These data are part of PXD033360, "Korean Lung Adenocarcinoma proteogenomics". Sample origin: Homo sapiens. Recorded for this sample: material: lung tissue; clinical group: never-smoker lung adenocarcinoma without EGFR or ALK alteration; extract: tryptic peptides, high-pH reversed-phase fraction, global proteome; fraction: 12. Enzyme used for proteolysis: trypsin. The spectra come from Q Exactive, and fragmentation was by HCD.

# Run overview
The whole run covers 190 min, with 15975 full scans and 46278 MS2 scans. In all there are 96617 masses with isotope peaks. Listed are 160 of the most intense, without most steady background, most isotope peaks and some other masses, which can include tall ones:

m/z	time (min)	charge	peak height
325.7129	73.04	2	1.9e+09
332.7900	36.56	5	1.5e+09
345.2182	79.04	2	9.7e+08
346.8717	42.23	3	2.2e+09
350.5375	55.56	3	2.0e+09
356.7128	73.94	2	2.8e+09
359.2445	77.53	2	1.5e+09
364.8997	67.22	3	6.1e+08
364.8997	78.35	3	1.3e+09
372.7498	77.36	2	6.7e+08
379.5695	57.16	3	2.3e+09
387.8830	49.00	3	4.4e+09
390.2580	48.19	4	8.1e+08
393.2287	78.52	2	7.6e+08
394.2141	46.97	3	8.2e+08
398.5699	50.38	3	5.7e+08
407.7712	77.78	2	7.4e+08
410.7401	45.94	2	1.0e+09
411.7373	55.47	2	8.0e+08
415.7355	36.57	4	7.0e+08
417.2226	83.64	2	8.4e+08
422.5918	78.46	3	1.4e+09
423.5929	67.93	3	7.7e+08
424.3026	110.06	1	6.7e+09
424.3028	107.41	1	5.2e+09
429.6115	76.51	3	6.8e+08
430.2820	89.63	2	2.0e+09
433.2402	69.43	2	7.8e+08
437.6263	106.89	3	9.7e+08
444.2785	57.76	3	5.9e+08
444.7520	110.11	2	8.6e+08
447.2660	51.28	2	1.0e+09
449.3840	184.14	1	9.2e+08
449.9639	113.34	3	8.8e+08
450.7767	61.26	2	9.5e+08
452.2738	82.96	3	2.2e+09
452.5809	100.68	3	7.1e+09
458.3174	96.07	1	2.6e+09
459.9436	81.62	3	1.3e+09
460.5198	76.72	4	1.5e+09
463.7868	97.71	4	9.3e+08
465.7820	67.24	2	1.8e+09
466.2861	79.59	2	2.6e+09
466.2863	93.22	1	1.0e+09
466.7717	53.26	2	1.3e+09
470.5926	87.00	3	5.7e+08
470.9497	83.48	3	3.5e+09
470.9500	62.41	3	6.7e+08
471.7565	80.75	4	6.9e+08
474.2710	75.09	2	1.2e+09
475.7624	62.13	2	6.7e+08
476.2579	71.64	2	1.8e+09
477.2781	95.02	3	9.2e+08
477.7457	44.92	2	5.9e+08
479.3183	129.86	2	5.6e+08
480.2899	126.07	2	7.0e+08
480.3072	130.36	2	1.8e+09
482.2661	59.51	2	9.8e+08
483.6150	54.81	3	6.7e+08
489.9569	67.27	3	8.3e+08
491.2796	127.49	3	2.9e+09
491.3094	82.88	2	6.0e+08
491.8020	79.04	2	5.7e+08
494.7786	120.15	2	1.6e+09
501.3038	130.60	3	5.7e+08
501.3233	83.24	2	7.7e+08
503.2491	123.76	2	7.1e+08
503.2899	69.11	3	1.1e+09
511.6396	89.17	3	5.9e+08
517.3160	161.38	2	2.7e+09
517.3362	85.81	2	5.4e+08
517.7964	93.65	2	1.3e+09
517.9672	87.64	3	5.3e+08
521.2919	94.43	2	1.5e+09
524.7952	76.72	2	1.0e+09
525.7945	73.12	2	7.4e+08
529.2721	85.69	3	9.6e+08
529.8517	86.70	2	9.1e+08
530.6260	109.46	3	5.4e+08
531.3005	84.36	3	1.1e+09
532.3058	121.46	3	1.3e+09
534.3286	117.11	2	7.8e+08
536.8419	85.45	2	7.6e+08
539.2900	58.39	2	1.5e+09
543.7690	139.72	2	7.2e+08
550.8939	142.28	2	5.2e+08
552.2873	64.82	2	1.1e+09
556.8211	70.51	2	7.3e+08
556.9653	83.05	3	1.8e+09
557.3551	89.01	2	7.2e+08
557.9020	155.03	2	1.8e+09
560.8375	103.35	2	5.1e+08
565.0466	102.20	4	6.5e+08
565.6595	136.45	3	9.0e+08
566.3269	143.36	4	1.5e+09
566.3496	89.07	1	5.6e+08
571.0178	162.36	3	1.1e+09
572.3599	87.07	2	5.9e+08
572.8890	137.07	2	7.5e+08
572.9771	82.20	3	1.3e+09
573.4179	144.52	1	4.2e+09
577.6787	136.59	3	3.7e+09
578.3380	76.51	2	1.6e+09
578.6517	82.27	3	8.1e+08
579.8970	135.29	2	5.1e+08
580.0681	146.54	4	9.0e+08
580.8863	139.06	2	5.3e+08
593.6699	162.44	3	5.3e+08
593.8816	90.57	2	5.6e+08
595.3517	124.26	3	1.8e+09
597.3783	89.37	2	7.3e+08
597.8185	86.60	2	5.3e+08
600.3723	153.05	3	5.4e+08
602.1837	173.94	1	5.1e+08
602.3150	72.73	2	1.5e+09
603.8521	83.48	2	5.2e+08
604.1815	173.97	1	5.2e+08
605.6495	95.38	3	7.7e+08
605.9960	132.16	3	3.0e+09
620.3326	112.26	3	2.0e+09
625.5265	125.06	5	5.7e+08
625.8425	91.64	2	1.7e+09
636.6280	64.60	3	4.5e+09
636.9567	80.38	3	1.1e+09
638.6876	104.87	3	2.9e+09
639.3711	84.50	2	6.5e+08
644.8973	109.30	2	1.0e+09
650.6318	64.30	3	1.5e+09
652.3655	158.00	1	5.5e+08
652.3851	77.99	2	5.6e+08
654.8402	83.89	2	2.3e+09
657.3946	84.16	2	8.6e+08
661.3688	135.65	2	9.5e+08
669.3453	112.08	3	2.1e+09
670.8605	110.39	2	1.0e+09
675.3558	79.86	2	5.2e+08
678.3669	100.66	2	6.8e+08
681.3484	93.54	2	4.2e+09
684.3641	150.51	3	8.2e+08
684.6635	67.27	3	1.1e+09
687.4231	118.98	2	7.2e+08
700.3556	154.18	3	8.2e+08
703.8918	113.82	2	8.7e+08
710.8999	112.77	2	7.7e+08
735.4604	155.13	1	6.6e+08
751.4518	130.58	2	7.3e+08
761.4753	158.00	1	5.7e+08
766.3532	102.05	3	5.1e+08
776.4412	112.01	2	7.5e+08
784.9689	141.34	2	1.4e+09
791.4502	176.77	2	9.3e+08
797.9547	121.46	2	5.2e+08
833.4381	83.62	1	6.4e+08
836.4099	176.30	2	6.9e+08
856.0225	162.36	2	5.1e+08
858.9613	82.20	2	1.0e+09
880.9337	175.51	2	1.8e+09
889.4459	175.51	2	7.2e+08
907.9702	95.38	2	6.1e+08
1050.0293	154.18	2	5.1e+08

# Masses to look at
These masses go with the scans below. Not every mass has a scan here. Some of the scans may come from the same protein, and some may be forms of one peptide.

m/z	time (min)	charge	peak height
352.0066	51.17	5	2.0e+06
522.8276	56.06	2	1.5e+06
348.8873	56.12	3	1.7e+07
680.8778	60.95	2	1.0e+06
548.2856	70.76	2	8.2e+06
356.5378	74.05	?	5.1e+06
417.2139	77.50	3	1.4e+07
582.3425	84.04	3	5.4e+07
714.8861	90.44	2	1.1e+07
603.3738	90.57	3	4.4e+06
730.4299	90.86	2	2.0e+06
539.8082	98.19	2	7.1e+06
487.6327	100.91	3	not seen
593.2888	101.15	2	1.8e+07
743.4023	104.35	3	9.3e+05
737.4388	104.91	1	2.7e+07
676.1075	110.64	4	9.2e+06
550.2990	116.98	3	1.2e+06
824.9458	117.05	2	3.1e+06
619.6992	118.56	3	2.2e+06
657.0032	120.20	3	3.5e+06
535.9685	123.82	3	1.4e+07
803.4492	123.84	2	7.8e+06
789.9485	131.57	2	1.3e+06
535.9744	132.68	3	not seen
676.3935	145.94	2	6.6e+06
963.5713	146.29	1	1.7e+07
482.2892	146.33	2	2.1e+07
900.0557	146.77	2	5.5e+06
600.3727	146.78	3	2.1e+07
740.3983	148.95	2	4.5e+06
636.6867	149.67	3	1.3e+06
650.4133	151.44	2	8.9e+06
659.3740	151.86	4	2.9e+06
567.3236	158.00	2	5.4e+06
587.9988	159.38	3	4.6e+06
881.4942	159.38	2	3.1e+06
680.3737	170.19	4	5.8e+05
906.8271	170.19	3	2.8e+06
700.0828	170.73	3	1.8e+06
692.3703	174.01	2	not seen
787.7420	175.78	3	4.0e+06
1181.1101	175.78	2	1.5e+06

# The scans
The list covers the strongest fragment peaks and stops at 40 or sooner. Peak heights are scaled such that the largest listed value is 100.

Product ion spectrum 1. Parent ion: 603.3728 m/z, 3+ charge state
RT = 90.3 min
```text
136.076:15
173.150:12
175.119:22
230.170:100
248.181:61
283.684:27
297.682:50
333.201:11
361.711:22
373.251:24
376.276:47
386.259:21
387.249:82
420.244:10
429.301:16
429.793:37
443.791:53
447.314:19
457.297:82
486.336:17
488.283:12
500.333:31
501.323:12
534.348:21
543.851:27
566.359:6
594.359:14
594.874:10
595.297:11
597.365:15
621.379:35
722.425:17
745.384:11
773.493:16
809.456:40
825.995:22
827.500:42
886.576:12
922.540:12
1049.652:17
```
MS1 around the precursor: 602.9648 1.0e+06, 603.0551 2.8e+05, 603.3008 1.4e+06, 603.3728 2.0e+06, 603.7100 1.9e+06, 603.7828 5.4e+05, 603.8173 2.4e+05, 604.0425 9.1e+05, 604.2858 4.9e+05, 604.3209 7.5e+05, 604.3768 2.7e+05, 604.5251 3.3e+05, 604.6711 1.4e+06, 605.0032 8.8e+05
Best match: (tmt)-K(tmt)GELISTSSAK(tmt) (confidence 0.99)
From: Hemicentin-1 (HMCN1, Q96RW7)
Labelled peaks: 230.170 intact tag, 387.249 b3 2+, 443.791 b4 2+, 376.276 y1, 809.456 y6, 621.379 y4, 500.333 b5 2+, 543.851 b6 2+, 534.348 y3, 447.314 y2, 722.425 y5, 429.301 y2-H2O, 773.493 b3, 597.365 p-H2O 3+, 922.540 y7, 886.576 b4

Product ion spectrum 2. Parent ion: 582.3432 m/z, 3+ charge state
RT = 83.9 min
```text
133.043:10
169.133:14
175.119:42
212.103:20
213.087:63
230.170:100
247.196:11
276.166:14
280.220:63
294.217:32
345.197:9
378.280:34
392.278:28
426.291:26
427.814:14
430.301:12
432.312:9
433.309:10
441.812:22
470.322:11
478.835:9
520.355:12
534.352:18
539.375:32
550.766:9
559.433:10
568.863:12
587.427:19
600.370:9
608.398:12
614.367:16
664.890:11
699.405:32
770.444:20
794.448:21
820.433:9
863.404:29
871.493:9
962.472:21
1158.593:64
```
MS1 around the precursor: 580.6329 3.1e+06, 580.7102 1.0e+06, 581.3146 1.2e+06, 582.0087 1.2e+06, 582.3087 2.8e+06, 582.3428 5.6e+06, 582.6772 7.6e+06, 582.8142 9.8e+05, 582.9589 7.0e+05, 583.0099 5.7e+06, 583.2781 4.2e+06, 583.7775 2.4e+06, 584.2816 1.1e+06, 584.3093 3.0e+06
Best match: (tmt)-K(tmt)PVVGQC(cam)TIER (confidence 0.99)
From: Myoferlin (MYOF, Q9NZM1)
Labelled peaks: 230.170 intact tag, 1158.593 y10, 175.119 y1, 294.217 b1 2+, 863.404 y7, 392.278 b3 2+, 441.812 b4 2+, 962.472 y8, 587.427 b1, 534.352 b6 2+, 614.367 b7 2+, 664.890 b8 2+, 470.322 b5 2+, 559.433 a1, 133.043 immonium C(cam)

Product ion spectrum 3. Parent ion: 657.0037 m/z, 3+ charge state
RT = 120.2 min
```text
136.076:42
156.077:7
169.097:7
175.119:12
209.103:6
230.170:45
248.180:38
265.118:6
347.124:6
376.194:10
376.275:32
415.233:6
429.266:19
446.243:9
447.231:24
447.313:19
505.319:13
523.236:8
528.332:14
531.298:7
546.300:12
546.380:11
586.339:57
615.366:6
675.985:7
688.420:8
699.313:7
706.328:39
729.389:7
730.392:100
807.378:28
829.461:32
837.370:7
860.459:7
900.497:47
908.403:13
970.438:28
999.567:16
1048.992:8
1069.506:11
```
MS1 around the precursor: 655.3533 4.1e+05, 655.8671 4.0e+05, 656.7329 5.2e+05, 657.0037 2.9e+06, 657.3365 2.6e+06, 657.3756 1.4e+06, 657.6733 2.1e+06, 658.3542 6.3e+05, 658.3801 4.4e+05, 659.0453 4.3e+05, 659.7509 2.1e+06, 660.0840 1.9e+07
Best match: (tmt)-AQVSDVAVYTC(cam)VASNR (confidence 0.99)
From: Hemicentin-1 (HMCN1, Q96RW7)
Labelled peaks: 730.392 b5, 900.497 b7, 230.170 intact tag, 136.076 immonium Y, 706.328 y6, 829.461 b6, 970.438 y8, 807.378 y7, 447.231 y4, 429.266 b2, 999.567 b8, 528.332 b3, 546.300 y5, 175.119 y1, 1069.506 y9, 376.194 y3, 265.118 YT internal, 615.366 b4

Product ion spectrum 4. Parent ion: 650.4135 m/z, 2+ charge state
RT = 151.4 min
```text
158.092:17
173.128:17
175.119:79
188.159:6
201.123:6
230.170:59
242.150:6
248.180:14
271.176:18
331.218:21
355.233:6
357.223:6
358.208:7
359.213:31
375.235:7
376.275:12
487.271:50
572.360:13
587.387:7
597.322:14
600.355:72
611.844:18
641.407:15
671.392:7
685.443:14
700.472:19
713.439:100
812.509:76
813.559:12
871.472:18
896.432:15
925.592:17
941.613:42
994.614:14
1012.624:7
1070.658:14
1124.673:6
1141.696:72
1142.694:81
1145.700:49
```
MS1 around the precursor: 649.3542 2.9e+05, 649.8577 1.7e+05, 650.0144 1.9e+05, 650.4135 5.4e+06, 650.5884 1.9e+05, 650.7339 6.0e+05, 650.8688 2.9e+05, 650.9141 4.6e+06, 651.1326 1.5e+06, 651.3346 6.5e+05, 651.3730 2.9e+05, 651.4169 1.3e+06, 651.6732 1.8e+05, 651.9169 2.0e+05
Best match: (tmt)-EQLLVLSLR (confidence 0.99)
From: Inositol polyphosphate 4-phosphatase type II (INPP4B, O15327)
Labelled peaks: 713.439 b4, 175.119 y1, 812.509 b5, 600.355 b3, 230.170 intact tag, 487.271 b2, 941.613 y8, 359.213 b1, 331.218 a1, 700.472 y6, 271.176 y2-NH3, 173.128 LS-CO internal, 925.592 b6, 158.092 y1-NH3, 641.407 p-H2O 2+, 994.614 b7-H2O, 685.443 a4, 572.360 a3, 813.559 y7, 375.235 y3, 1012.624 b7, 358.208 y3-NH3, 587.387 y5, 355.233 QLL internal, 242.150 QL internal, 357.223 y3-H2O, 201.123 LS internal

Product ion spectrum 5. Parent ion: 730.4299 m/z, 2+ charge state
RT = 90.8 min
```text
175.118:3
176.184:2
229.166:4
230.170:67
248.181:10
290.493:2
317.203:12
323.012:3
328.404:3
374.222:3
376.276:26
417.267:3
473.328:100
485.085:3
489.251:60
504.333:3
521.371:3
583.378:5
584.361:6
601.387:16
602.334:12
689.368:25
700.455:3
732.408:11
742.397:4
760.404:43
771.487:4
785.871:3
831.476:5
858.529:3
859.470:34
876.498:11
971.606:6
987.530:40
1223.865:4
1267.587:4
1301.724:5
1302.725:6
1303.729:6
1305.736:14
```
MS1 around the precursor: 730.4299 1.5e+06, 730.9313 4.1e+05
Best match: (tmt)-SGDISAVQPK(tmt) (confidence 0.99)
From: O-phosphoseryl-tRNA(Sec) selenium transferase (SEPSECS, Q9HD40)
Labelled peaks: 473.328 y2, 230.170 intact tag, 489.251 b3, 760.404 b6, 987.530 b8, 859.470 b7, 376.276 y1, 689.368 b5, 601.387 y3, 317.203 b1, 602.334 b4, 732.408 a6, 584.361 y3-NH3, 971.606 y7, 583.378 y3-H2O, 831.476 a7, 771.487 y5, 742.397 b6-H2O, 858.529 y6, 700.455 y4, 374.222 b2

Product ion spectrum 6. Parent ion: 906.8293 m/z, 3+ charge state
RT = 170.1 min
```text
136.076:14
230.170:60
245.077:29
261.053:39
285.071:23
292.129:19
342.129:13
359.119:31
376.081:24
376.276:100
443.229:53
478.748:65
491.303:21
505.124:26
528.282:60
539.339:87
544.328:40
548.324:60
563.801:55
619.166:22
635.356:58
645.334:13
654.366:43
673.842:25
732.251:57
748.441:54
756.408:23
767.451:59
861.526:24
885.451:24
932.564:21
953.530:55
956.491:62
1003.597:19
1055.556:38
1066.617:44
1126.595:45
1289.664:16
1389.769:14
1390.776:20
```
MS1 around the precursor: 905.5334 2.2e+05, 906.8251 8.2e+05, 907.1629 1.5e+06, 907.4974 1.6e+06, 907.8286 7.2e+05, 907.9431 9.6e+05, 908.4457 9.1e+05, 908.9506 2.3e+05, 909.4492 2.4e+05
Best match: (tmt)-SINPDEAVAYGAAVQAAILSGDK(tmt) (confidence 0.99)
From: Heat shock cognate 71 kDa protein (HSPA8, P11142)
Labelled peaks: 376.276 y1, 956.491 b7, 230.170 intact tag, 548.324 y3, 635.356 y4, 748.441 y5, 1126.595 b9, 544.328 b3, 1055.556 b8, 885.451 b6, 861.526 y6, 756.408 b5, 491.303 y2, 932.564 y7, 292.129 AYG internal, 1003.597 y8, 1289.664 b10, 136.076 immonium Y, 342.129 PDE internal

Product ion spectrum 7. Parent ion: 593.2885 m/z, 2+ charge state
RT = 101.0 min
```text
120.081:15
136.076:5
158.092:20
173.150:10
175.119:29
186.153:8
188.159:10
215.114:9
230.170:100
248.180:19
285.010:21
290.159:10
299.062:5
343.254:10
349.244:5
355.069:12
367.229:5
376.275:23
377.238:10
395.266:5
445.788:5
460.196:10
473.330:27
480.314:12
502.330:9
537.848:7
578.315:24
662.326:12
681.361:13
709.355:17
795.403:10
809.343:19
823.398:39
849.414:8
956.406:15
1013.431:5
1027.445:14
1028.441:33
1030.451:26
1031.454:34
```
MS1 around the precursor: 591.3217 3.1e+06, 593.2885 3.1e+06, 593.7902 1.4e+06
Best match: (tmt)-FGSGMNMGR (confidence 0.99)
From: Heterogeneous nuclear ribonucleoprotein M (HNRNPM, P52272)
Labelled peaks: 230.170 intact tag, 823.398 b6, 175.119 y1, 578.315 b4, 158.092 y1-NH3, 809.343 y8, 709.355 b5, 120.081 immonium F, 681.361 a5, 377.238 b1, 460.196 y4-NH3, 795.403 a6, 215.114 y2-NH3, 349.244 a1

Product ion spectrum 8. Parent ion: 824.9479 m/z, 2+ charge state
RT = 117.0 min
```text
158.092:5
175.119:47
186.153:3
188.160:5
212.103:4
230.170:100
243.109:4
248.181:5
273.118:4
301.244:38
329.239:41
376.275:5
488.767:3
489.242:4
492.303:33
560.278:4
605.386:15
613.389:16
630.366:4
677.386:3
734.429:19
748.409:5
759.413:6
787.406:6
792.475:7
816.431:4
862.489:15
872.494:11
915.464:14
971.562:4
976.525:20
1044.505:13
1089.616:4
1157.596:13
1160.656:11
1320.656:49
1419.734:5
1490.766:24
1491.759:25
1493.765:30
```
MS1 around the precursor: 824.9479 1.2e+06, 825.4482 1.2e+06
Best match: (tmt)-VYLEQNLAAQDR (confidence 0.99)
From: Tyrosine-protein phosphatase non-receptor type 23 (PTPN23, Q9H3S7)
Labelled peaks: 230.170 intact tag, 1320.656 y11, 175.119 y1, 329.239 b1, 301.244 a1, 492.303 b2, 976.525 b6, 734.429 b4, 605.386 b3, 862.489 b5, 915.464 y8, 1044.505 y9, 1157.596 y10, 1160.656 b8, 787.406 y7, 158.092 y1-NH3, 816.431 p-NH3 2+, 1089.616 b7, 273.118 y2-NH3, 560.278 y5, 243.109 QN internal, 489.242 y4

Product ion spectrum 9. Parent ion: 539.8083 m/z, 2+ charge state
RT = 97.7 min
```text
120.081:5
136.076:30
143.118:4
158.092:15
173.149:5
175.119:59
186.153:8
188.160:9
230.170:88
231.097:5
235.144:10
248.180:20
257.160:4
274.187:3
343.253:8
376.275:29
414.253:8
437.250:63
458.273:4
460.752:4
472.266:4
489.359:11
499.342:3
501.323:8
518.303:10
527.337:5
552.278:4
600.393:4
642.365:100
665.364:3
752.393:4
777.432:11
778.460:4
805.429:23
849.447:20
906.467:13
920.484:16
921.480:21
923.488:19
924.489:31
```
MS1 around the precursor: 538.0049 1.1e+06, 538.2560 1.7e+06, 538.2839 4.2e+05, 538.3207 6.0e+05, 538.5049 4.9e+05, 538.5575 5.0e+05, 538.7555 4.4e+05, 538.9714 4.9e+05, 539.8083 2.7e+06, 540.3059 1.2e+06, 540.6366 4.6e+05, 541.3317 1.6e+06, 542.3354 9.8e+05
Best match: (tmt)-PSIDYVR (confidence 0.99)
From: LanC-like protein 2 (LANCL2, Q9NS86)
Labelled peaks: 642.365 b4, 230.170 intact tag, 437.250 y3, 175.119 y1, 136.076 immonium Y, 805.429 b5, 158.092 y1-NH3, 777.432 a5, 414.253 b2, 527.337 b3, 257.160 y2-NH3, 752.393 y6, 552.278 y4, 499.342 a3, 665.364 y5, 274.187 y2

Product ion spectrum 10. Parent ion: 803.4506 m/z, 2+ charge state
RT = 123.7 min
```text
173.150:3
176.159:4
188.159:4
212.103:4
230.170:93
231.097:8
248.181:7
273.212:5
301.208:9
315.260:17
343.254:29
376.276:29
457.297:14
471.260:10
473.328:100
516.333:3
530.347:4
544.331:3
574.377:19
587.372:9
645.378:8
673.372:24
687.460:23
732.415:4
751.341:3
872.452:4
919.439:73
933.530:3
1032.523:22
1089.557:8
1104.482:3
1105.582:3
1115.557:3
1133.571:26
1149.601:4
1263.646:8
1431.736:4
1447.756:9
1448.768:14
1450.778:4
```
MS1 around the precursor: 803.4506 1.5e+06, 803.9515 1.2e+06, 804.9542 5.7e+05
Best match: (tmt)-LNSEMDITPK(tmt) (confidence 0.99)
From: Myoferlin (MYOF, Q9NZM1)
Labelled peaks: 473.328 y2, 230.170 intact tag, 919.439 b6, 376.276 y1, 343.254 b1, 1133.571 b8, 673.372 b4, 687.460 y4, 1032.523 b7, 574.377 y3, 315.260 a1, 457.297 b2, 1263.646 y9, 645.378 a4, 1149.601 y8, 544.331 b3, 516.333 a3, 1115.557 b8-H2O, 933.530 y6, 1105.582 a8

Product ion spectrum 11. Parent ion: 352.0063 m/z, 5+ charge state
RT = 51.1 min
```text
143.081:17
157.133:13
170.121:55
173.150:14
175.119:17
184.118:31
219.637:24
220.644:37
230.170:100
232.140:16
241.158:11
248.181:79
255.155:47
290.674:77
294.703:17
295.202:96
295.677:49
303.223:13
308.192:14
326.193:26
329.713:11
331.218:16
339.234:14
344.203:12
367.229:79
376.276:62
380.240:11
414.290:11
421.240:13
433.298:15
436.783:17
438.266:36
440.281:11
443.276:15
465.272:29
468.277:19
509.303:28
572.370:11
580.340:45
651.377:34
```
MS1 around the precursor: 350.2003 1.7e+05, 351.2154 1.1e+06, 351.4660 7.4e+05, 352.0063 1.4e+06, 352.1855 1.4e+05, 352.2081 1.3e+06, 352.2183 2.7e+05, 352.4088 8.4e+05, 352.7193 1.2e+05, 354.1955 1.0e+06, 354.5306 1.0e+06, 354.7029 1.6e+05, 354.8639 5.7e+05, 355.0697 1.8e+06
Best match: (tmt)-HAAAALAAM(ox)NGRK(tmt) (confidence 0.99)
From: Cytotoxic granule associated RNA binding protein TIA1 (TIA1, P31483)
Labelled peaks: 230.170 intact tag, 295.202 y3 2+, 367.229 b1, 290.674 b4 2+, 376.276 y1, 255.155 b3 2+, 580.340 b4, 438.266 b2, 651.377 b5, 184.118 b1 2+, 509.303 b3, 326.193 b5 2+, 219.637 b2 2+, 143.081 AA internal, 339.234 a1, 572.370 y3-NH3

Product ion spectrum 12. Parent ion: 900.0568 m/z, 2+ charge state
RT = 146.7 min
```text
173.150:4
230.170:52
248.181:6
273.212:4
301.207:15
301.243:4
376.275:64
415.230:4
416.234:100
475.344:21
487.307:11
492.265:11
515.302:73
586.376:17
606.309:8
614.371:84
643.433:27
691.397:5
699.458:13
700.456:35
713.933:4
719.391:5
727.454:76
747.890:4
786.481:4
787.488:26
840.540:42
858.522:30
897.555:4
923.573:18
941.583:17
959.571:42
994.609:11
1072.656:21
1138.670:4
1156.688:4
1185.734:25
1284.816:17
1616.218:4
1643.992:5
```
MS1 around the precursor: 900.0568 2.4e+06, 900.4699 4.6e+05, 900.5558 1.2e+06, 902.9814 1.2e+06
Best match: (tmt)-ADVVLLTASGPAVK(tmt) (confidence 0.99)
From: L-amino-acid oxidase (IL4I1, Q96RQ9)
Labelled peaks: 416.234 b2, 614.371 b4, 727.454 b5, 515.302 b3, 376.275 y1, 230.170 intact tag, 840.540 b6, 959.571 y8, 700.456 y5, 858.522 y7, 643.433 y4, 787.488 y6, 1185.734 y10, 475.344 y2, 1072.656 y9, 923.573 b7-H2O, 1284.816 y11, 941.583 b7, 586.376 a4, 301.207 b1, 699.458 a5, 487.307 a3, 994.609 b8-H2O, 273.212 a1, 1138.670 b10-H2O

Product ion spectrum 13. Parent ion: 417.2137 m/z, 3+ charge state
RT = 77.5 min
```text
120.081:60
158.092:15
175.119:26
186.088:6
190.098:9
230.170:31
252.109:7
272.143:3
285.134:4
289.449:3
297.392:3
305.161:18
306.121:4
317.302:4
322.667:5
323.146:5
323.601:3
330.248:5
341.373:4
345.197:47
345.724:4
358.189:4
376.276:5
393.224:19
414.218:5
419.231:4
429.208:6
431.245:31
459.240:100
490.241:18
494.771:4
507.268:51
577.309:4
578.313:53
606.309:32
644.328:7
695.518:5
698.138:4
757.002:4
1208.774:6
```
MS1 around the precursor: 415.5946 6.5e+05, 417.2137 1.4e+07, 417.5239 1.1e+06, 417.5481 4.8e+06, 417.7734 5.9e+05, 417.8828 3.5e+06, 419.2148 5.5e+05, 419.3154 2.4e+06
Best match: (tmt)-DNFHNAFR (confidence 0.99)
From: UDP-glucose 4-epimerase (GALE, Q14376)
Labelled peaks: 459.240 b2, 120.081 immonium F, 578.313 a3, 507.268 y4, 345.197 b1, 606.309 b3, 431.245 a2, 230.170 intact tag, 175.119 y1, 393.224 y3, 305.161 y2-NH3, 490.241 y4-NH3, 158.092 y1-NH3, 252.109 HN internal, 644.328 y5, 186.088 NA internal, 429.208 b5 2+, 322.667 y5 2+, 323.146 HNA internal, 285.134 FH internal

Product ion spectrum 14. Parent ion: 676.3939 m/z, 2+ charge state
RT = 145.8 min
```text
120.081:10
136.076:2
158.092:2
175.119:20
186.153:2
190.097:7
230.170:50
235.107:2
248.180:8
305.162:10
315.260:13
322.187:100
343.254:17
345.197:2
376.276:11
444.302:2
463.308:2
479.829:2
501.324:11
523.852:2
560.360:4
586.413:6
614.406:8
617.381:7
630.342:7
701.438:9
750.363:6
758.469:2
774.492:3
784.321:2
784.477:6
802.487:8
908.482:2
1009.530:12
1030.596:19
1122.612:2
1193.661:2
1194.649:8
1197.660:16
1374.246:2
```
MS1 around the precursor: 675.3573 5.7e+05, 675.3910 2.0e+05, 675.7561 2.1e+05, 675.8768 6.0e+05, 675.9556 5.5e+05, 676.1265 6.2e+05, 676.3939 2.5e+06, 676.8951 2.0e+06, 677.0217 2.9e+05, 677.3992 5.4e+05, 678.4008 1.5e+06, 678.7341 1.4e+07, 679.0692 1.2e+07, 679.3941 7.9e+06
Best match: (tmt)-ITGLSTIDFR (confidence 0.99)
From: Hemicentin-1 (HMCN1, Q96RW7)
Labelled peaks: 322.187 y2, 230.170 intact tag, 175.119 y1, 1030.596 b8, 343.254 b1, 315.260 a1, 1009.530 y9, 501.324 b3, 305.162 y2-NH3, 120.081 immonium F, 701.438 b5, 614.406 b4, 802.487 b6, 784.477 b6-H2O, 586.413 a4, 774.492 a6, 158.092 y1-NH3, 444.302 b2, 908.482 y8

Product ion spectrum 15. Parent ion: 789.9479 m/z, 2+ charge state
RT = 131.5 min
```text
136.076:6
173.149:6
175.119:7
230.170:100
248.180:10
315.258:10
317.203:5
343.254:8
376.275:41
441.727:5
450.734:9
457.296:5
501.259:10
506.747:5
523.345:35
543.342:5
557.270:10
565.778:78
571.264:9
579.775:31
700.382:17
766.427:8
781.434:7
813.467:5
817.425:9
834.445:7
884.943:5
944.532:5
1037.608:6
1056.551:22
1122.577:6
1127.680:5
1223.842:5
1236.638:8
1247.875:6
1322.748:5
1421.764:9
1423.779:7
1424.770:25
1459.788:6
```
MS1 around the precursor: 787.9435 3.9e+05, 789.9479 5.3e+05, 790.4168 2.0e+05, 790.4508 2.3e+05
Best match: (tmt)-INNELQDFK(tmt) (confidence 0.99)
From: Slit homolog 3 protein (SLIT3, O75094)
Labelled peaks: 230.170 intact tag, 376.275 y1, 523.345 y2, 1056.551 b7, 700.382 b4, 315.258 a1, 343.254 b1, 1236.638 y8, 766.427 y4, 781.434 p-NH3 2+, 457.296 b2, 813.467 b5, 543.342 a3

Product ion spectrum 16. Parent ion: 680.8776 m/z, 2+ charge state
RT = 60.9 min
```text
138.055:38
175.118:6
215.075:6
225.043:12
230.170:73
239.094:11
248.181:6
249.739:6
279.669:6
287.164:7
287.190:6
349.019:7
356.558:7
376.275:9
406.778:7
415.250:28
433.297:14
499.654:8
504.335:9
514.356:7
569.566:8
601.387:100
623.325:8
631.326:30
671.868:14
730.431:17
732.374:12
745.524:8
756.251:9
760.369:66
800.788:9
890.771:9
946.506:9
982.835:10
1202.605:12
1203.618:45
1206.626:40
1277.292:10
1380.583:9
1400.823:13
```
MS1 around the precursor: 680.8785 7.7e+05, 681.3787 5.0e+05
Best match: (tmt)-GQSEEPAGK(tmt) (confidence 0.99)
From: Zinc finger CCCH domain-containing protein 11A (ZC3H11A, O75152) (or a close relative)
Labelled peaks: 601.387 y4, 230.170 intact tag, 760.369 b5, 631.326 b4, 415.250 b2, 730.431 y5, 671.868 p-H2O 2+, 433.297 y2, 732.374 a5, 376.275 y1, 946.506 y7, 504.335 y3, 287.190 b1

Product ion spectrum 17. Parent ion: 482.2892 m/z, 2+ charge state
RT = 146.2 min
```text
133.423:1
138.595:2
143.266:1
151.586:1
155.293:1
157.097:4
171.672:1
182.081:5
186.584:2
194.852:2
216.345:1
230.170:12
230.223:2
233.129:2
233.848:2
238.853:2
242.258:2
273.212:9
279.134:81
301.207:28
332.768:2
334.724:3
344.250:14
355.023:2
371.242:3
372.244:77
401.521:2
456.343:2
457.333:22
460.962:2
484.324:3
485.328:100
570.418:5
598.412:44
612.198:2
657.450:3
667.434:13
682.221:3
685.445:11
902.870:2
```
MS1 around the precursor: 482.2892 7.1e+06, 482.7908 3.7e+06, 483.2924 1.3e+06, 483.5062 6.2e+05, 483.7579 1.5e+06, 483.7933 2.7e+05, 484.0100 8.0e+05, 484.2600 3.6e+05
Best match: (tmt)-AAILSM(ox)L (confidence 0.90)
From: Tetratricopeptide repeat protein 39B (TTC39B, Q5VTQ0)
Labelled peaks: 485.328 b3, 279.134 y2, 372.244 b2, 598.412 b4, 301.207 b1, 457.333 a3, 344.250 a2, 667.434 b5-H2O, 230.170 intact tag, 685.445 b5, 273.212 a1, 570.418 a4, 657.450 a5

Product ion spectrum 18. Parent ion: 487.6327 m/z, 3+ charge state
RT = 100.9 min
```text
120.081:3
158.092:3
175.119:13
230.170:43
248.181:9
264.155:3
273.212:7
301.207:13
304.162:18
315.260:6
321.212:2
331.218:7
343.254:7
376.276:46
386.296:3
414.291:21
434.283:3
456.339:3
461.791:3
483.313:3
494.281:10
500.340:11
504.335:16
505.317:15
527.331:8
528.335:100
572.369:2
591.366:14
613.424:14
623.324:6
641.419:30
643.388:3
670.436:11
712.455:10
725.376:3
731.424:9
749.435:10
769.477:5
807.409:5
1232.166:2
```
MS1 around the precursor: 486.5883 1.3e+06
Best match: (tmt)-AINIAGTSQK(tmt) (confidence 0.99)
From: Hemicentin-1 (HMCN1, Q96RW7)
Labelled peaks: 528.335 b3, 376.276 y1, 230.170 intact tag, 641.419 b4, 414.291 b2, 504.335 y2, 613.424 a4, 591.366 y3, 301.207 b1, 500.340 a3, 712.455 b5, 749.435 y5, 731.424 y5-H2O, 273.212 a1, 769.477 b6, 386.296 a2

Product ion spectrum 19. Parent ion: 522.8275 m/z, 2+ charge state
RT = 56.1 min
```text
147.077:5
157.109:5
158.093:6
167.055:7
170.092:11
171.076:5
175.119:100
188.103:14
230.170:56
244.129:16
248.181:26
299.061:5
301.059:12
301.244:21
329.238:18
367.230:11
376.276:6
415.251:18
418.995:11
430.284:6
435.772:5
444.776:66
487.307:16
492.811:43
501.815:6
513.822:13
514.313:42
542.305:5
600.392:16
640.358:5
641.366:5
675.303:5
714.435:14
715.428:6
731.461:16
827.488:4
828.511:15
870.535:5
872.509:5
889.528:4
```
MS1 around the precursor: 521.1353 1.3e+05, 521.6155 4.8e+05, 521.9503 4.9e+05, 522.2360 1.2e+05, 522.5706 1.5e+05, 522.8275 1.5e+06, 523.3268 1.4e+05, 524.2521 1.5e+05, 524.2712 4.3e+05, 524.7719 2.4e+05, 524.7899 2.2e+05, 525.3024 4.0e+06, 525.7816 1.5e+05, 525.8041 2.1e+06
Best match: (tmt)-VTGLNRR (confidence 0.95)
From: Polyribonucleotide nucleotidyltransferase 1, mitochondrial (PNPT1, Q8TCS8)
Labelled peaks: 175.119 y1, 230.170 intact tag, 514.313 p-NH3 2+, 301.244 a1, 329.238 b1, 487.307 b3, 600.392 b4, 714.435 b5, 513.822 p-H2O 2+, 158.093 y1-NH3, 430.284 b2, 870.535 b6, 157.109 y1-H2O, 435.772 b6 2+

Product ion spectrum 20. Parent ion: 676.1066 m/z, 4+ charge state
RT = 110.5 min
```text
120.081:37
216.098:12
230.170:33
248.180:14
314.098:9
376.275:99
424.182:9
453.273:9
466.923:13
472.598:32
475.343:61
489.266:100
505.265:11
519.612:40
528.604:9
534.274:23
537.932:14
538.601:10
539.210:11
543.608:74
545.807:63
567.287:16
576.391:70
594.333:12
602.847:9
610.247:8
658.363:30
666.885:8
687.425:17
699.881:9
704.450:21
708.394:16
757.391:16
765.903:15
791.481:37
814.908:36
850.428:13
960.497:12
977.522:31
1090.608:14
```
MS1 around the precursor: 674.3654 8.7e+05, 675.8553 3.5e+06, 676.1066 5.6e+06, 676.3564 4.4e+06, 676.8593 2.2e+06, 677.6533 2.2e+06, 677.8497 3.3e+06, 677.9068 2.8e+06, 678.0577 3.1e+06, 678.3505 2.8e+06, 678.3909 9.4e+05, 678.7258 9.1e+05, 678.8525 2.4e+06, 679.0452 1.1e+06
Best match: (tmt)-IYRAEDIPQM(ox)DDAFSQTVK(tmt) (confidence 0.90)
From: Myoferlin (MYOF, Q9NZM1)
Labelled peaks: 489.266 b6 2+, 376.275 y1, 576.391 y3, 545.807 b7 2+, 475.343 y2, 120.081 immonium F, 791.481 y5, 230.170 intact tag, 977.522 b6, 658.363 b9 2+, 704.450 y4, 687.425 y4-NH3, 1090.608 b7, 594.333 b8 2+, 960.497 b6-NH3, 216.098 SQ internal

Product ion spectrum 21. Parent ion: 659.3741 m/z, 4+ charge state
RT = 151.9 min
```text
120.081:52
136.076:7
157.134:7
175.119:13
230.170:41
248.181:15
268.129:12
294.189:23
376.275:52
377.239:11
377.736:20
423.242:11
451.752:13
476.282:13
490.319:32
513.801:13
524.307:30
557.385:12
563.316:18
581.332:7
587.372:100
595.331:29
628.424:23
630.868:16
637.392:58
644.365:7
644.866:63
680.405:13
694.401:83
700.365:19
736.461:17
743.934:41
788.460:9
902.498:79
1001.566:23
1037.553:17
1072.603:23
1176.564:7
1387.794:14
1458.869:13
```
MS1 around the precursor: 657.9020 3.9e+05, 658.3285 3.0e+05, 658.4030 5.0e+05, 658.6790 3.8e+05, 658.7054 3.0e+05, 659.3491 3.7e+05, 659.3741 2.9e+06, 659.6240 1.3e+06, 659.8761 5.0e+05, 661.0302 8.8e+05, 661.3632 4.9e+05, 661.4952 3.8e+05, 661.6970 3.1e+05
Best match: (tmt)-FRLPPGEYVVVPSTFEPNK(tmt) (confidence 0.99)
From: Calpain-1 catalytic subunit (CAPN1, P07384)
Labelled peaks: 587.372 y3, 694.401 b10 2+, 644.866 b9 2+, 376.275 y1, 120.081 immonium F, 230.170 intact tag, 743.934 b11 2+, 490.319 y2, 595.331 b8 2+, 294.189 y3 2+, 1387.794 b10, 513.801 b7 2+, 423.242 y5-H2O 2+, 377.239 b1, 136.076 immonium Y

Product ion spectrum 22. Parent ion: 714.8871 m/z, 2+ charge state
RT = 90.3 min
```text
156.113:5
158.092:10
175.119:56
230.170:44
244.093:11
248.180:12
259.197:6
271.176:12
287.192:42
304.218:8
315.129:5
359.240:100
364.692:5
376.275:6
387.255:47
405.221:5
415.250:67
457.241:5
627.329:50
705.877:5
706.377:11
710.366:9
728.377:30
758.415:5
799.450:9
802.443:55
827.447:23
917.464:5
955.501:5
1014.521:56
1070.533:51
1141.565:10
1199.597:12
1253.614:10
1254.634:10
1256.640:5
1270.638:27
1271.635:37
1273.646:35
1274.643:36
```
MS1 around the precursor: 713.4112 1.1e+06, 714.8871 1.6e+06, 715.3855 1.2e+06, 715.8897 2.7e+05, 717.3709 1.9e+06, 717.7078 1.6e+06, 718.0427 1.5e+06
Best match: (tmt)-GQPDTVQDALR (confidence 0.99)
From: Tyrosine-protein phosphatase non-receptor type 23 (PTPN23, Q9H3S7)
Labelled peaks: 359.240 y3, 415.250 b2, 1014.521 y9, 175.119 y1, 802.443 y7, 1070.533 b8, 627.329 b4, 387.255 a2, 230.170 intact tag, 287.192 b1, 728.377 b5, 827.447 b6, 271.176 y2-NH3, 706.377 p-NH3 2+, 244.093 QD internal, 1141.565 b9, 158.092 y1-NH3, 799.450 a6, 710.366 b5-H2O, 259.197 a1, 315.129 QDA internal, 955.501 b7, 705.877 p-H2O 2+, 917.464 y8, 457.241 y4-NH3

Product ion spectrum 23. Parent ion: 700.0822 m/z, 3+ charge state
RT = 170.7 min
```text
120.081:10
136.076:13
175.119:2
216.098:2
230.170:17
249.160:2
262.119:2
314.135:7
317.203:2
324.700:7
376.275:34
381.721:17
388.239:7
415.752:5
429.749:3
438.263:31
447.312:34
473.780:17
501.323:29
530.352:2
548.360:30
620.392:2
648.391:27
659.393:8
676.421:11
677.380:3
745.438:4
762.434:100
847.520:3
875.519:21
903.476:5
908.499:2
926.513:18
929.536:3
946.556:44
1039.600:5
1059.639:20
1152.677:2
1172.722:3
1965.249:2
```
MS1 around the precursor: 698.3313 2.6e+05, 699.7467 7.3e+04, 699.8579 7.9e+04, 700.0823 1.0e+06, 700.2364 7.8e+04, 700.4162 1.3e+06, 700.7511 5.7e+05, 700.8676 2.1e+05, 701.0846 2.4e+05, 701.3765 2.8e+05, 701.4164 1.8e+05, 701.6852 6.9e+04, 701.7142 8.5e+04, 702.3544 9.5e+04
Best match: (tmt)-SALFNLALLYSQTAK(tmt) (confidence 0.99)
From: Protein O-mannosyl-transferase TMTC3 (TMTC3, Q6ZXV5)
Labelled peaks: 762.434 b5, 946.556 b7, 376.275 y1, 447.312 y2, 548.360 y3, 501.323 b3, 648.391 b4, 875.519 b6, 1059.639 b8, 926.513 y6, 230.170 intact tag, 136.076 immonium Y, 676.421 y4, 120.081 immonium F, 659.393 y4-NH3, 388.239 b2, 1039.600 y7, 745.438 y5-H2O, 1172.722 b9, 847.520 a6, 929.536 b7-NH3, 908.499 y6-H2O, 1152.677 y8, 262.119 FN internal, 216.098 SQ internal, 317.203 b1, 620.392 a4, 530.352 y3-H2O

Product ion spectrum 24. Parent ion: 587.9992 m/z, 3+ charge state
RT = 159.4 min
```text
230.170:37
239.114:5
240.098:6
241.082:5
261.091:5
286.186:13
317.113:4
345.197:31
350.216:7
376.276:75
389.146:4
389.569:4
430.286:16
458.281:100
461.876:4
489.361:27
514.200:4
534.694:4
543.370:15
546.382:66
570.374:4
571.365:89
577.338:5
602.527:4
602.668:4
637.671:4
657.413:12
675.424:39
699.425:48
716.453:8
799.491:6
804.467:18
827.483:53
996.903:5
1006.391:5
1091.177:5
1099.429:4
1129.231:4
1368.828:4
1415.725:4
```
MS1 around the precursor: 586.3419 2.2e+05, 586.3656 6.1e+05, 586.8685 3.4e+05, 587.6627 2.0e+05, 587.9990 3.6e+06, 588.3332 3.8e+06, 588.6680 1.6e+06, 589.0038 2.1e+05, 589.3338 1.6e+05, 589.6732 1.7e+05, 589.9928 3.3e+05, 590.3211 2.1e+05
Best match: (tmt)-DLLQQMEEGLK(tmt) (confidence 0.99)
From: LanC-like protein 2 (LANCL2, Q9NS86)
Labelled peaks: 458.281 b2, 571.365 b3, 376.276 y1, 546.382 y3, 827.483 b5, 699.425 b4, 675.424 y4, 230.170 intact tag, 345.197 b1, 489.361 y2, 804.467 y5, 430.286 a2, 543.370 a3, 657.413 y4-H2O, 799.491 a5, 261.091 ME internal, 389.146 QME internal

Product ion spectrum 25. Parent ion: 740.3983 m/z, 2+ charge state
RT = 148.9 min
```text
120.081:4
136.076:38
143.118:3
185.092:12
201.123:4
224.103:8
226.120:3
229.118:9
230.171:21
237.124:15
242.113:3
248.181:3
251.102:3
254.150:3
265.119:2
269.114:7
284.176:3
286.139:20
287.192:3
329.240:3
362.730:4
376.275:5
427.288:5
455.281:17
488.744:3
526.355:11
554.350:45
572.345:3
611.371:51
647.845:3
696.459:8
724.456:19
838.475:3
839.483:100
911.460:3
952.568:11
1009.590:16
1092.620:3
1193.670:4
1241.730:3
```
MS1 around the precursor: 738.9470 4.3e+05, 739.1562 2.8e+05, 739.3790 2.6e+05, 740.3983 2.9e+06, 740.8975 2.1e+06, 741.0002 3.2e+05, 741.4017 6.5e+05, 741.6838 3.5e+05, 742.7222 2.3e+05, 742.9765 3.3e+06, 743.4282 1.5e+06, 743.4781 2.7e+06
Best match: (tmt)-GPAVGIDLGTTYS (confidence 0.99)
From: Heat shock cognate 71 kDa protein (HSPA8, P11142)
Labelled peaks: 839.483 b7, 611.371 b5, 554.350 b4, 136.076 immonium Y, 230.171 intact tag, 286.139 GID internal, 724.456 b6, 455.281 b3, 1009.590 b9, 237.124 TY-CO internal, 526.355 a4, 952.568 b8, 229.118 ID internal, 696.459 a6, 269.114 y2, 427.288 a3, 1193.670 b11-H2O, 201.123 ID-CO internal, 251.102 y2-H2O, 1092.620 b10-H2O, 287.192 b1, 265.119 TY internal

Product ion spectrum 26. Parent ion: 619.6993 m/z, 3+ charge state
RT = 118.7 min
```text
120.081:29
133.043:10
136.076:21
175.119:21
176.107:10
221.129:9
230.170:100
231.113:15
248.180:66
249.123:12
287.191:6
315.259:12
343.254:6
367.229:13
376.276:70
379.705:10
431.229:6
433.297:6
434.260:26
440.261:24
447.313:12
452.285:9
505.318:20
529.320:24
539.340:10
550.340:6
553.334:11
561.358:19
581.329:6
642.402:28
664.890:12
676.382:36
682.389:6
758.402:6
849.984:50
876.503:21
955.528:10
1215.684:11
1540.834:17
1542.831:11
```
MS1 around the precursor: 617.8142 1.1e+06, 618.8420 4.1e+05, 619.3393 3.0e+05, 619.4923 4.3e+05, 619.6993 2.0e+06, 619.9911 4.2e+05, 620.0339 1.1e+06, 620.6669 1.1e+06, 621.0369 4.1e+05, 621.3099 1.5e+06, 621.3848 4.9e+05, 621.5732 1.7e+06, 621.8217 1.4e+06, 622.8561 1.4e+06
Best match: (tmt)-GLELPSEIQREK(tmt) (confidence 0.99)
From: Protein FAM3B (FAM3B, P58499)
Labelled peaks: 230.170 intact tag, 376.276 y1, 642.402 b4, 529.320 b3, 505.318 y2, 664.890 y9 2+, 1215.684 y8, 955.528 b7, 287.191 b1

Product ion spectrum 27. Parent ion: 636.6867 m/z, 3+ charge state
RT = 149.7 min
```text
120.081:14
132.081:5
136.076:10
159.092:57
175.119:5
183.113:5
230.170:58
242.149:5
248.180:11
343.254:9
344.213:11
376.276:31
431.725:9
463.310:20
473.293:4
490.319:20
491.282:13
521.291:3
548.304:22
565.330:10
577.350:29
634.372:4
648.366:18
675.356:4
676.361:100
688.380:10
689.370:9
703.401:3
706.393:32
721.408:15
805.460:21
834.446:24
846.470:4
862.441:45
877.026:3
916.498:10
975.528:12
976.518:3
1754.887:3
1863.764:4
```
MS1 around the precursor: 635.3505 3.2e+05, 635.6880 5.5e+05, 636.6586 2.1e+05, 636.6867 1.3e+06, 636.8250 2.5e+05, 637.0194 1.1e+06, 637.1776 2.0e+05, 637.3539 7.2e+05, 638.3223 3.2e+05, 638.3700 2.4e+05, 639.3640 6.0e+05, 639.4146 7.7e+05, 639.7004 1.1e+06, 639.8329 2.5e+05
Best match: (tmt)-NFGQWLQVENSK(tmt) (confidence 0.99)
From: Nesprin-3 (SYNE3, Q6ZMZ3)
Labelled peaks: 676.361 b4, 230.170 intact tag, 159.092 immonium W, 862.441 b5, 706.393 y4, 376.276 y1, 577.350 y3, 834.446 a5, 548.304 b3, 805.460 y5, 463.310 y2, 648.366 a4, 120.081 immonium F, 491.282 b2, 975.528 b6, 344.213 b1, 916.498 y6-NH3, 688.380 y4-H2O, 689.370 y4-NH3, 242.149 LQ internal

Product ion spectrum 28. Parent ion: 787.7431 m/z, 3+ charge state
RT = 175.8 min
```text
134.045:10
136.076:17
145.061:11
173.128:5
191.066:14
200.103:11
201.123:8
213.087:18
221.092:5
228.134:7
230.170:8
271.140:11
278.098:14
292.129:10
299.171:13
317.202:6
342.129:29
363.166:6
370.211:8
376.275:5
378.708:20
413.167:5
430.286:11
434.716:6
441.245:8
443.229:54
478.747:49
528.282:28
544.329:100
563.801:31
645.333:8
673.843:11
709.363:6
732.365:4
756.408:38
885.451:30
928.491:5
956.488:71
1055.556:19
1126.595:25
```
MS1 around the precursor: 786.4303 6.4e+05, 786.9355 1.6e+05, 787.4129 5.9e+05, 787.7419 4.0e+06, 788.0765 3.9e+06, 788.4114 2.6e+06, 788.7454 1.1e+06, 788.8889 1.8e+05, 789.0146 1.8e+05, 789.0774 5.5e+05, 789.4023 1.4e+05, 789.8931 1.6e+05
Relative to scan 6, this peptide measures about 357.26 Da lighter. Shared peaks include scan 6's b3, b5, b6, b7, b8 and b9. Shifted by that mass: scan 6's y2 to 134.045 (y1 here), y3 to 191.066 (y2 here), y4 to 278.098 (y3 here).
Best match: (tmt)-SINPDEAVAYGAAVQAAILSGD (confidence 0.99)
From: Heat shock cognate 71 kDa protein (HSPA8, P11142)
Labelled peaks: 544.329 b3, 956.488 b7, 756.408 b5, 885.451 b6, 342.129 PDE internal, 1126.595 b9, 1055.556 b8, 213.087 PD internal, 136.076 immonium Y, 191.066 y2, 278.098 y3, 299.171 AVQ internal, 271.140 QAA internal, 430.286 b2, 145.061 SG internal, 200.103 QA internal, 134.045 y1, 292.129 AYG internal, 201.123 LS internal, 370.211 AAVQ internal, 230.170 intact tag, 228.134 IN internal, 317.202 b1, 363.166 AYGA internal, 173.128 LS-CO internal, 413.167 PDEA internal, 221.092 YG internal, 928.491 a7

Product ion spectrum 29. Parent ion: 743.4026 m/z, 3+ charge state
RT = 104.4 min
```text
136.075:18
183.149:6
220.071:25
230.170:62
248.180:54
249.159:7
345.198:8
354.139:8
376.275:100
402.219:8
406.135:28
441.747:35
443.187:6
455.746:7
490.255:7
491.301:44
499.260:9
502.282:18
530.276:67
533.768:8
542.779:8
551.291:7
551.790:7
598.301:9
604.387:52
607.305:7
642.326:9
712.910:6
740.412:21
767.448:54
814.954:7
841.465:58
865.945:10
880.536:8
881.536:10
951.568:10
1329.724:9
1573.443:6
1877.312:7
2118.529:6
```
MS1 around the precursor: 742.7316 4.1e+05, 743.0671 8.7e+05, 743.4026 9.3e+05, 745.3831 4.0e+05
Best match: (tmt)-DGQPIM(ox)SSSQALYIDK(tmt) isolated at M+1 (confidence 0.90)
From: Hemicentin-1 (HMCN1, Q96RW7)
Labelled peaks: 376.275 y1, 530.276 b3, 230.170 intact tag, 767.448 y4, 604.387 y3, 491.301 y2, 740.412 b5, 136.075 immonium Y, 502.282 a3, 881.536 y5 isotope, 951.568 y6, 345.198 b1, 402.219 b2, 880.536 y5

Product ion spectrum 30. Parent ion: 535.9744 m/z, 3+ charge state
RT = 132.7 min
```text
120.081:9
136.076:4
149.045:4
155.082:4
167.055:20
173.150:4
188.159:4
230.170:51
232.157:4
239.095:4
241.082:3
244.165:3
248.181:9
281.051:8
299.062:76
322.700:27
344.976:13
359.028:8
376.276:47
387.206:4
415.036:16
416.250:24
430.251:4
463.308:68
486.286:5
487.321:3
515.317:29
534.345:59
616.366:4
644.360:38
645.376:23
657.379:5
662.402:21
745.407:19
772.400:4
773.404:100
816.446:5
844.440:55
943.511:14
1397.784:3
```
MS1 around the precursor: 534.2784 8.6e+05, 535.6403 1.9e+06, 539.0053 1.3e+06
Best match: (tmt)-WVEEAVQASK(tmt) isolated at M+1 (confidence 0.99)
From: Hemicentin-1 (HMCN1, Q96RW7)
Labelled peaks: 773.404 b4, 463.308 y2, 534.345 y3, 844.440 b5, 230.170 intact tag, 376.276 y1, 644.360 b3, 515.317 b2, 322.700 y4-H2O 2+, 416.250 b1, 645.376 y4-NH3, 662.402 y4, 745.407 a4, 943.511 b6, 816.446 a5, 232.157 y2 2+, 616.366 a3, 487.321 a2

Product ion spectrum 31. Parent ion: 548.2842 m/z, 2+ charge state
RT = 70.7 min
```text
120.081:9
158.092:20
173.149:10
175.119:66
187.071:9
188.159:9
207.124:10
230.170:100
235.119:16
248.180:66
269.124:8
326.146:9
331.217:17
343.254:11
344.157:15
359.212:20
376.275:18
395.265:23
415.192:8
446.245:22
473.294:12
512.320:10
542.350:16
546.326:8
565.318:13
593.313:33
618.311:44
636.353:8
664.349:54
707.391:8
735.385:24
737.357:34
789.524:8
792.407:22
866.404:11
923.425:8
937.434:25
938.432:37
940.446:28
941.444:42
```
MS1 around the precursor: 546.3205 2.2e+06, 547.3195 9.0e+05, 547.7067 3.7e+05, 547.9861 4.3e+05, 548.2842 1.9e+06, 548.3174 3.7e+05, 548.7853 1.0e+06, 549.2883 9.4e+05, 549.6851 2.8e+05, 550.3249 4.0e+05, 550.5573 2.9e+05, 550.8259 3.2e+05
Best match: (tmt)-ESFAAGER (confidence 0.99)
From: O-phosphoseryl-tRNA(Sec) selenium transferase (SEPSECS, Q9HD40)
Labelled peaks: 230.170 intact tag, 175.119 y1, 664.349 b4, 737.357 y7, 593.313 b3, 735.385 b5, 792.407 b6, 446.245 b2, 158.092 y1-NH3, 359.212 b1, 331.217 a1, 344.157 y3-NH3, 565.318 a3, 120.081 immonium F, 415.192 y4-NH3, 707.391 a5, 636.353 a4

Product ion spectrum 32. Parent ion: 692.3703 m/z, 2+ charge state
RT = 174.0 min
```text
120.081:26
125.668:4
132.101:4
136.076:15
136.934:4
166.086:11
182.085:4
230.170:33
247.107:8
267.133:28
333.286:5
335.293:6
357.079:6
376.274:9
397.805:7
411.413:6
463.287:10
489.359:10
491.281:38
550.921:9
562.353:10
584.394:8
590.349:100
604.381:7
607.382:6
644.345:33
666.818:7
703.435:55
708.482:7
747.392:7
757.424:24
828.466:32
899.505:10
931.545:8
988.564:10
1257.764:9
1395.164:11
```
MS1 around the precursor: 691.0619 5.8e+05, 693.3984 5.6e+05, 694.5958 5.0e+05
Best match: (tmt)-GGFVLLDGETF (confidence 0.99)
From: Methanethiol oxidase (SELENBP1, Q13228)
Labelled peaks: 590.349 b4, 703.435 b5, 491.281 b3, 230.170 intact tag, 267.133 y2, 120.081 immonium F, 166.086 y1, 988.564 b8, 463.287 a3, 562.353 a4, 931.545 b7

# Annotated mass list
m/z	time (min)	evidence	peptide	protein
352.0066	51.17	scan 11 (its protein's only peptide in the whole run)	(tmt)-HAAAALAAM(ox)NGRK(tmt)	TIA1 (rests on one peptide)
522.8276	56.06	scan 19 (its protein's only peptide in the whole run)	(tmt)-VTGLNRR	PNPT1 (rests on one peptide)
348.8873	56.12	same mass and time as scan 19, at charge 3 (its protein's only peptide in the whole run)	(tmt)-VTGLNRR	PNPT1 (rests on one peptide)
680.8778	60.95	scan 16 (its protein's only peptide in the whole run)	(tmt)-GQSEEPAGK(tmt)	ZC3H11A (or a close relative) (rests on one peptide)
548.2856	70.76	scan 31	(tmt)-ESFAAGER	SEPSECS
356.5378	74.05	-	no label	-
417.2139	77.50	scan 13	(tmt)-DNFHNAFR	GALE
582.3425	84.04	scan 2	(tmt)-K(tmt)PVVGQC(cam)TIER	MYOF
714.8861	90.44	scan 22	(tmt)-GQPDTVQDALR	PTPN23
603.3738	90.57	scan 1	(tmt)-K(tmt)GELISTSSAK(tmt)	HMCN1
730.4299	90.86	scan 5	(tmt)-SGDISAVQPK(tmt)	SEPSECS
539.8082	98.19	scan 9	(tmt)-PSIDYVR	LANCL2
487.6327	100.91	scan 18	(tmt)-AINIAGTSQK(tmt)	HMCN1
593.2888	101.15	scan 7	(tmt)-FGSGMNMGR	HNRNPM
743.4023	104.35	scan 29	(tmt)-DGQPIM(ox)SSSQALYIDK(tmt) isolated at M+1	HMCN1
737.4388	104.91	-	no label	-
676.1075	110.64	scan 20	(tmt)-IYRAEDIPQM(ox)DDAFSQTVK(tmt)	MYOF
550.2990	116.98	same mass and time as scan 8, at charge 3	(tmt)-VYLEQNLAAQDR	PTPN23
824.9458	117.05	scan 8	(tmt)-VYLEQNLAAQDR	PTPN23
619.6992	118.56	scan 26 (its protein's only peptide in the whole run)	(tmt)-GLELPSEIQREK(tmt)	FAM3B (rests on one peptide)
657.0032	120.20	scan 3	(tmt)-AQVSDVAVYTC(cam)VASNR	HMCN1
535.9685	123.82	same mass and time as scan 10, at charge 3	(tmt)-LNSEMDITPK(tmt)	MYOF
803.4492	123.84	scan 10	(tmt)-LNSEMDITPK(tmt)	MYOF
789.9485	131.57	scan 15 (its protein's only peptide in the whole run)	(tmt)-INNELQDFK(tmt)	SLIT3 (rests on one peptide)
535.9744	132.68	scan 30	(tmt)-WVEEAVQASK(tmt) isolated at M+1	HMCN1
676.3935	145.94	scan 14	(tmt)-ITGLSTIDFR	HMCN1
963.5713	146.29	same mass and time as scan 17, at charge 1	(tmt)-AAILSM(ox)L	TTC39B
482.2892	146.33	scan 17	(tmt)-AAILSM(ox)L	TTC39B
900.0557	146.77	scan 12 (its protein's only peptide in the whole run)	(tmt)-ADVVLLTASGPAVK(tmt)	IL4I1 (rests on one peptide)
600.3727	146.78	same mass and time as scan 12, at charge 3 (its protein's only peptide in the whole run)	(tmt)-ADVVLLTASGPAVK(tmt)	IL4I1 (rests on one peptide)
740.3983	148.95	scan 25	(tmt)-GPAVGIDLGTTYS	HSPA8
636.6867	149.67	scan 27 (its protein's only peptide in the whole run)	(tmt)-NFGQWLQVENSK(tmt)	SYNE3 (rests on one peptide)
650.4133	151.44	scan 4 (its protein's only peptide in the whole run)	(tmt)-EQLLVLSLR	INPP4B (rests on one peptide)
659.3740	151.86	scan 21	(tmt)-FRLPPGEYVVVPSTFEPNK(tmt)	CAPN1
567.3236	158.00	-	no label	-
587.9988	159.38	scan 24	(tmt)-DLLQQMEEGLK(tmt)	LANCL2
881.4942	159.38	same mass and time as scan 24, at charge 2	(tmt)-DLLQQMEEGLK(tmt)	LANCL2
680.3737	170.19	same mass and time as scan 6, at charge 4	(tmt)-SINPDEAVAYGAAVQAAILSGDK(tmt)	HSPA8
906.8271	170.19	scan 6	(tmt)-SINPDEAVAYGAAVQAAILSGDK(tmt)	HSPA8
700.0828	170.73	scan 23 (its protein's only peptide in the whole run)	(tmt)-SALFNLALLYSQTAK(tmt)	TMTC3 (rests on one peptide)
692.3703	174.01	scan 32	(tmt)-GGFVLLDGETF	SELENBP1
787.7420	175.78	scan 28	(tmt)-SINPDEAVAYGAAVQAAILSGD	HSPA8
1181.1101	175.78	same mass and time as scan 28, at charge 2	(tmt)-SINPDEAVAYGAAVQAAILSGD	HSPA8

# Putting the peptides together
- Scans 1, 3, 14, 18, 29 and 30: 6 peptides of Hemicentin-1 (HMCN1, Q96RW7). These scans cover residues 211-220, 311-320, 1017-1027, 1433-1442, 1584-1599 and 3403-3418 of its 5635 residues.
- Scans 2, 10 and 20: 3 peptides of Myoferlin (MYOF, Q9NZM1). These scans cover residues 364-382, 1238-1247 and 1386-1396 of its 2061 residues.
- Scans 5 and 31: 2 peptides of O-phosphoseryl-tRNA(Sec) selenium transferase (SEPSECS, Q9HD40). These scans cover residues 4-11 and 98-107 of its 501 residues.
- Scans 6, 25 and 28: 3 peptides of Heat shock cognate 71 kDa protein (HSPA8, P11142). These scans cover residues 4-16 and 362-384 of its 646 residues.
- Scans 8 and 22: 2 peptides of Tyrosine-protein phosphatase non-receptor type 23 (PTPN23, Q9H3S7). These scans cover residues 289-299 and 614-625 of its 1636 residues.
- Scans 9 and 24: 2 peptides of LanC-like protein 2 (LANCL2, Q9NS86). These scans cover residues 83-93 and 291-297 of its 450 residues.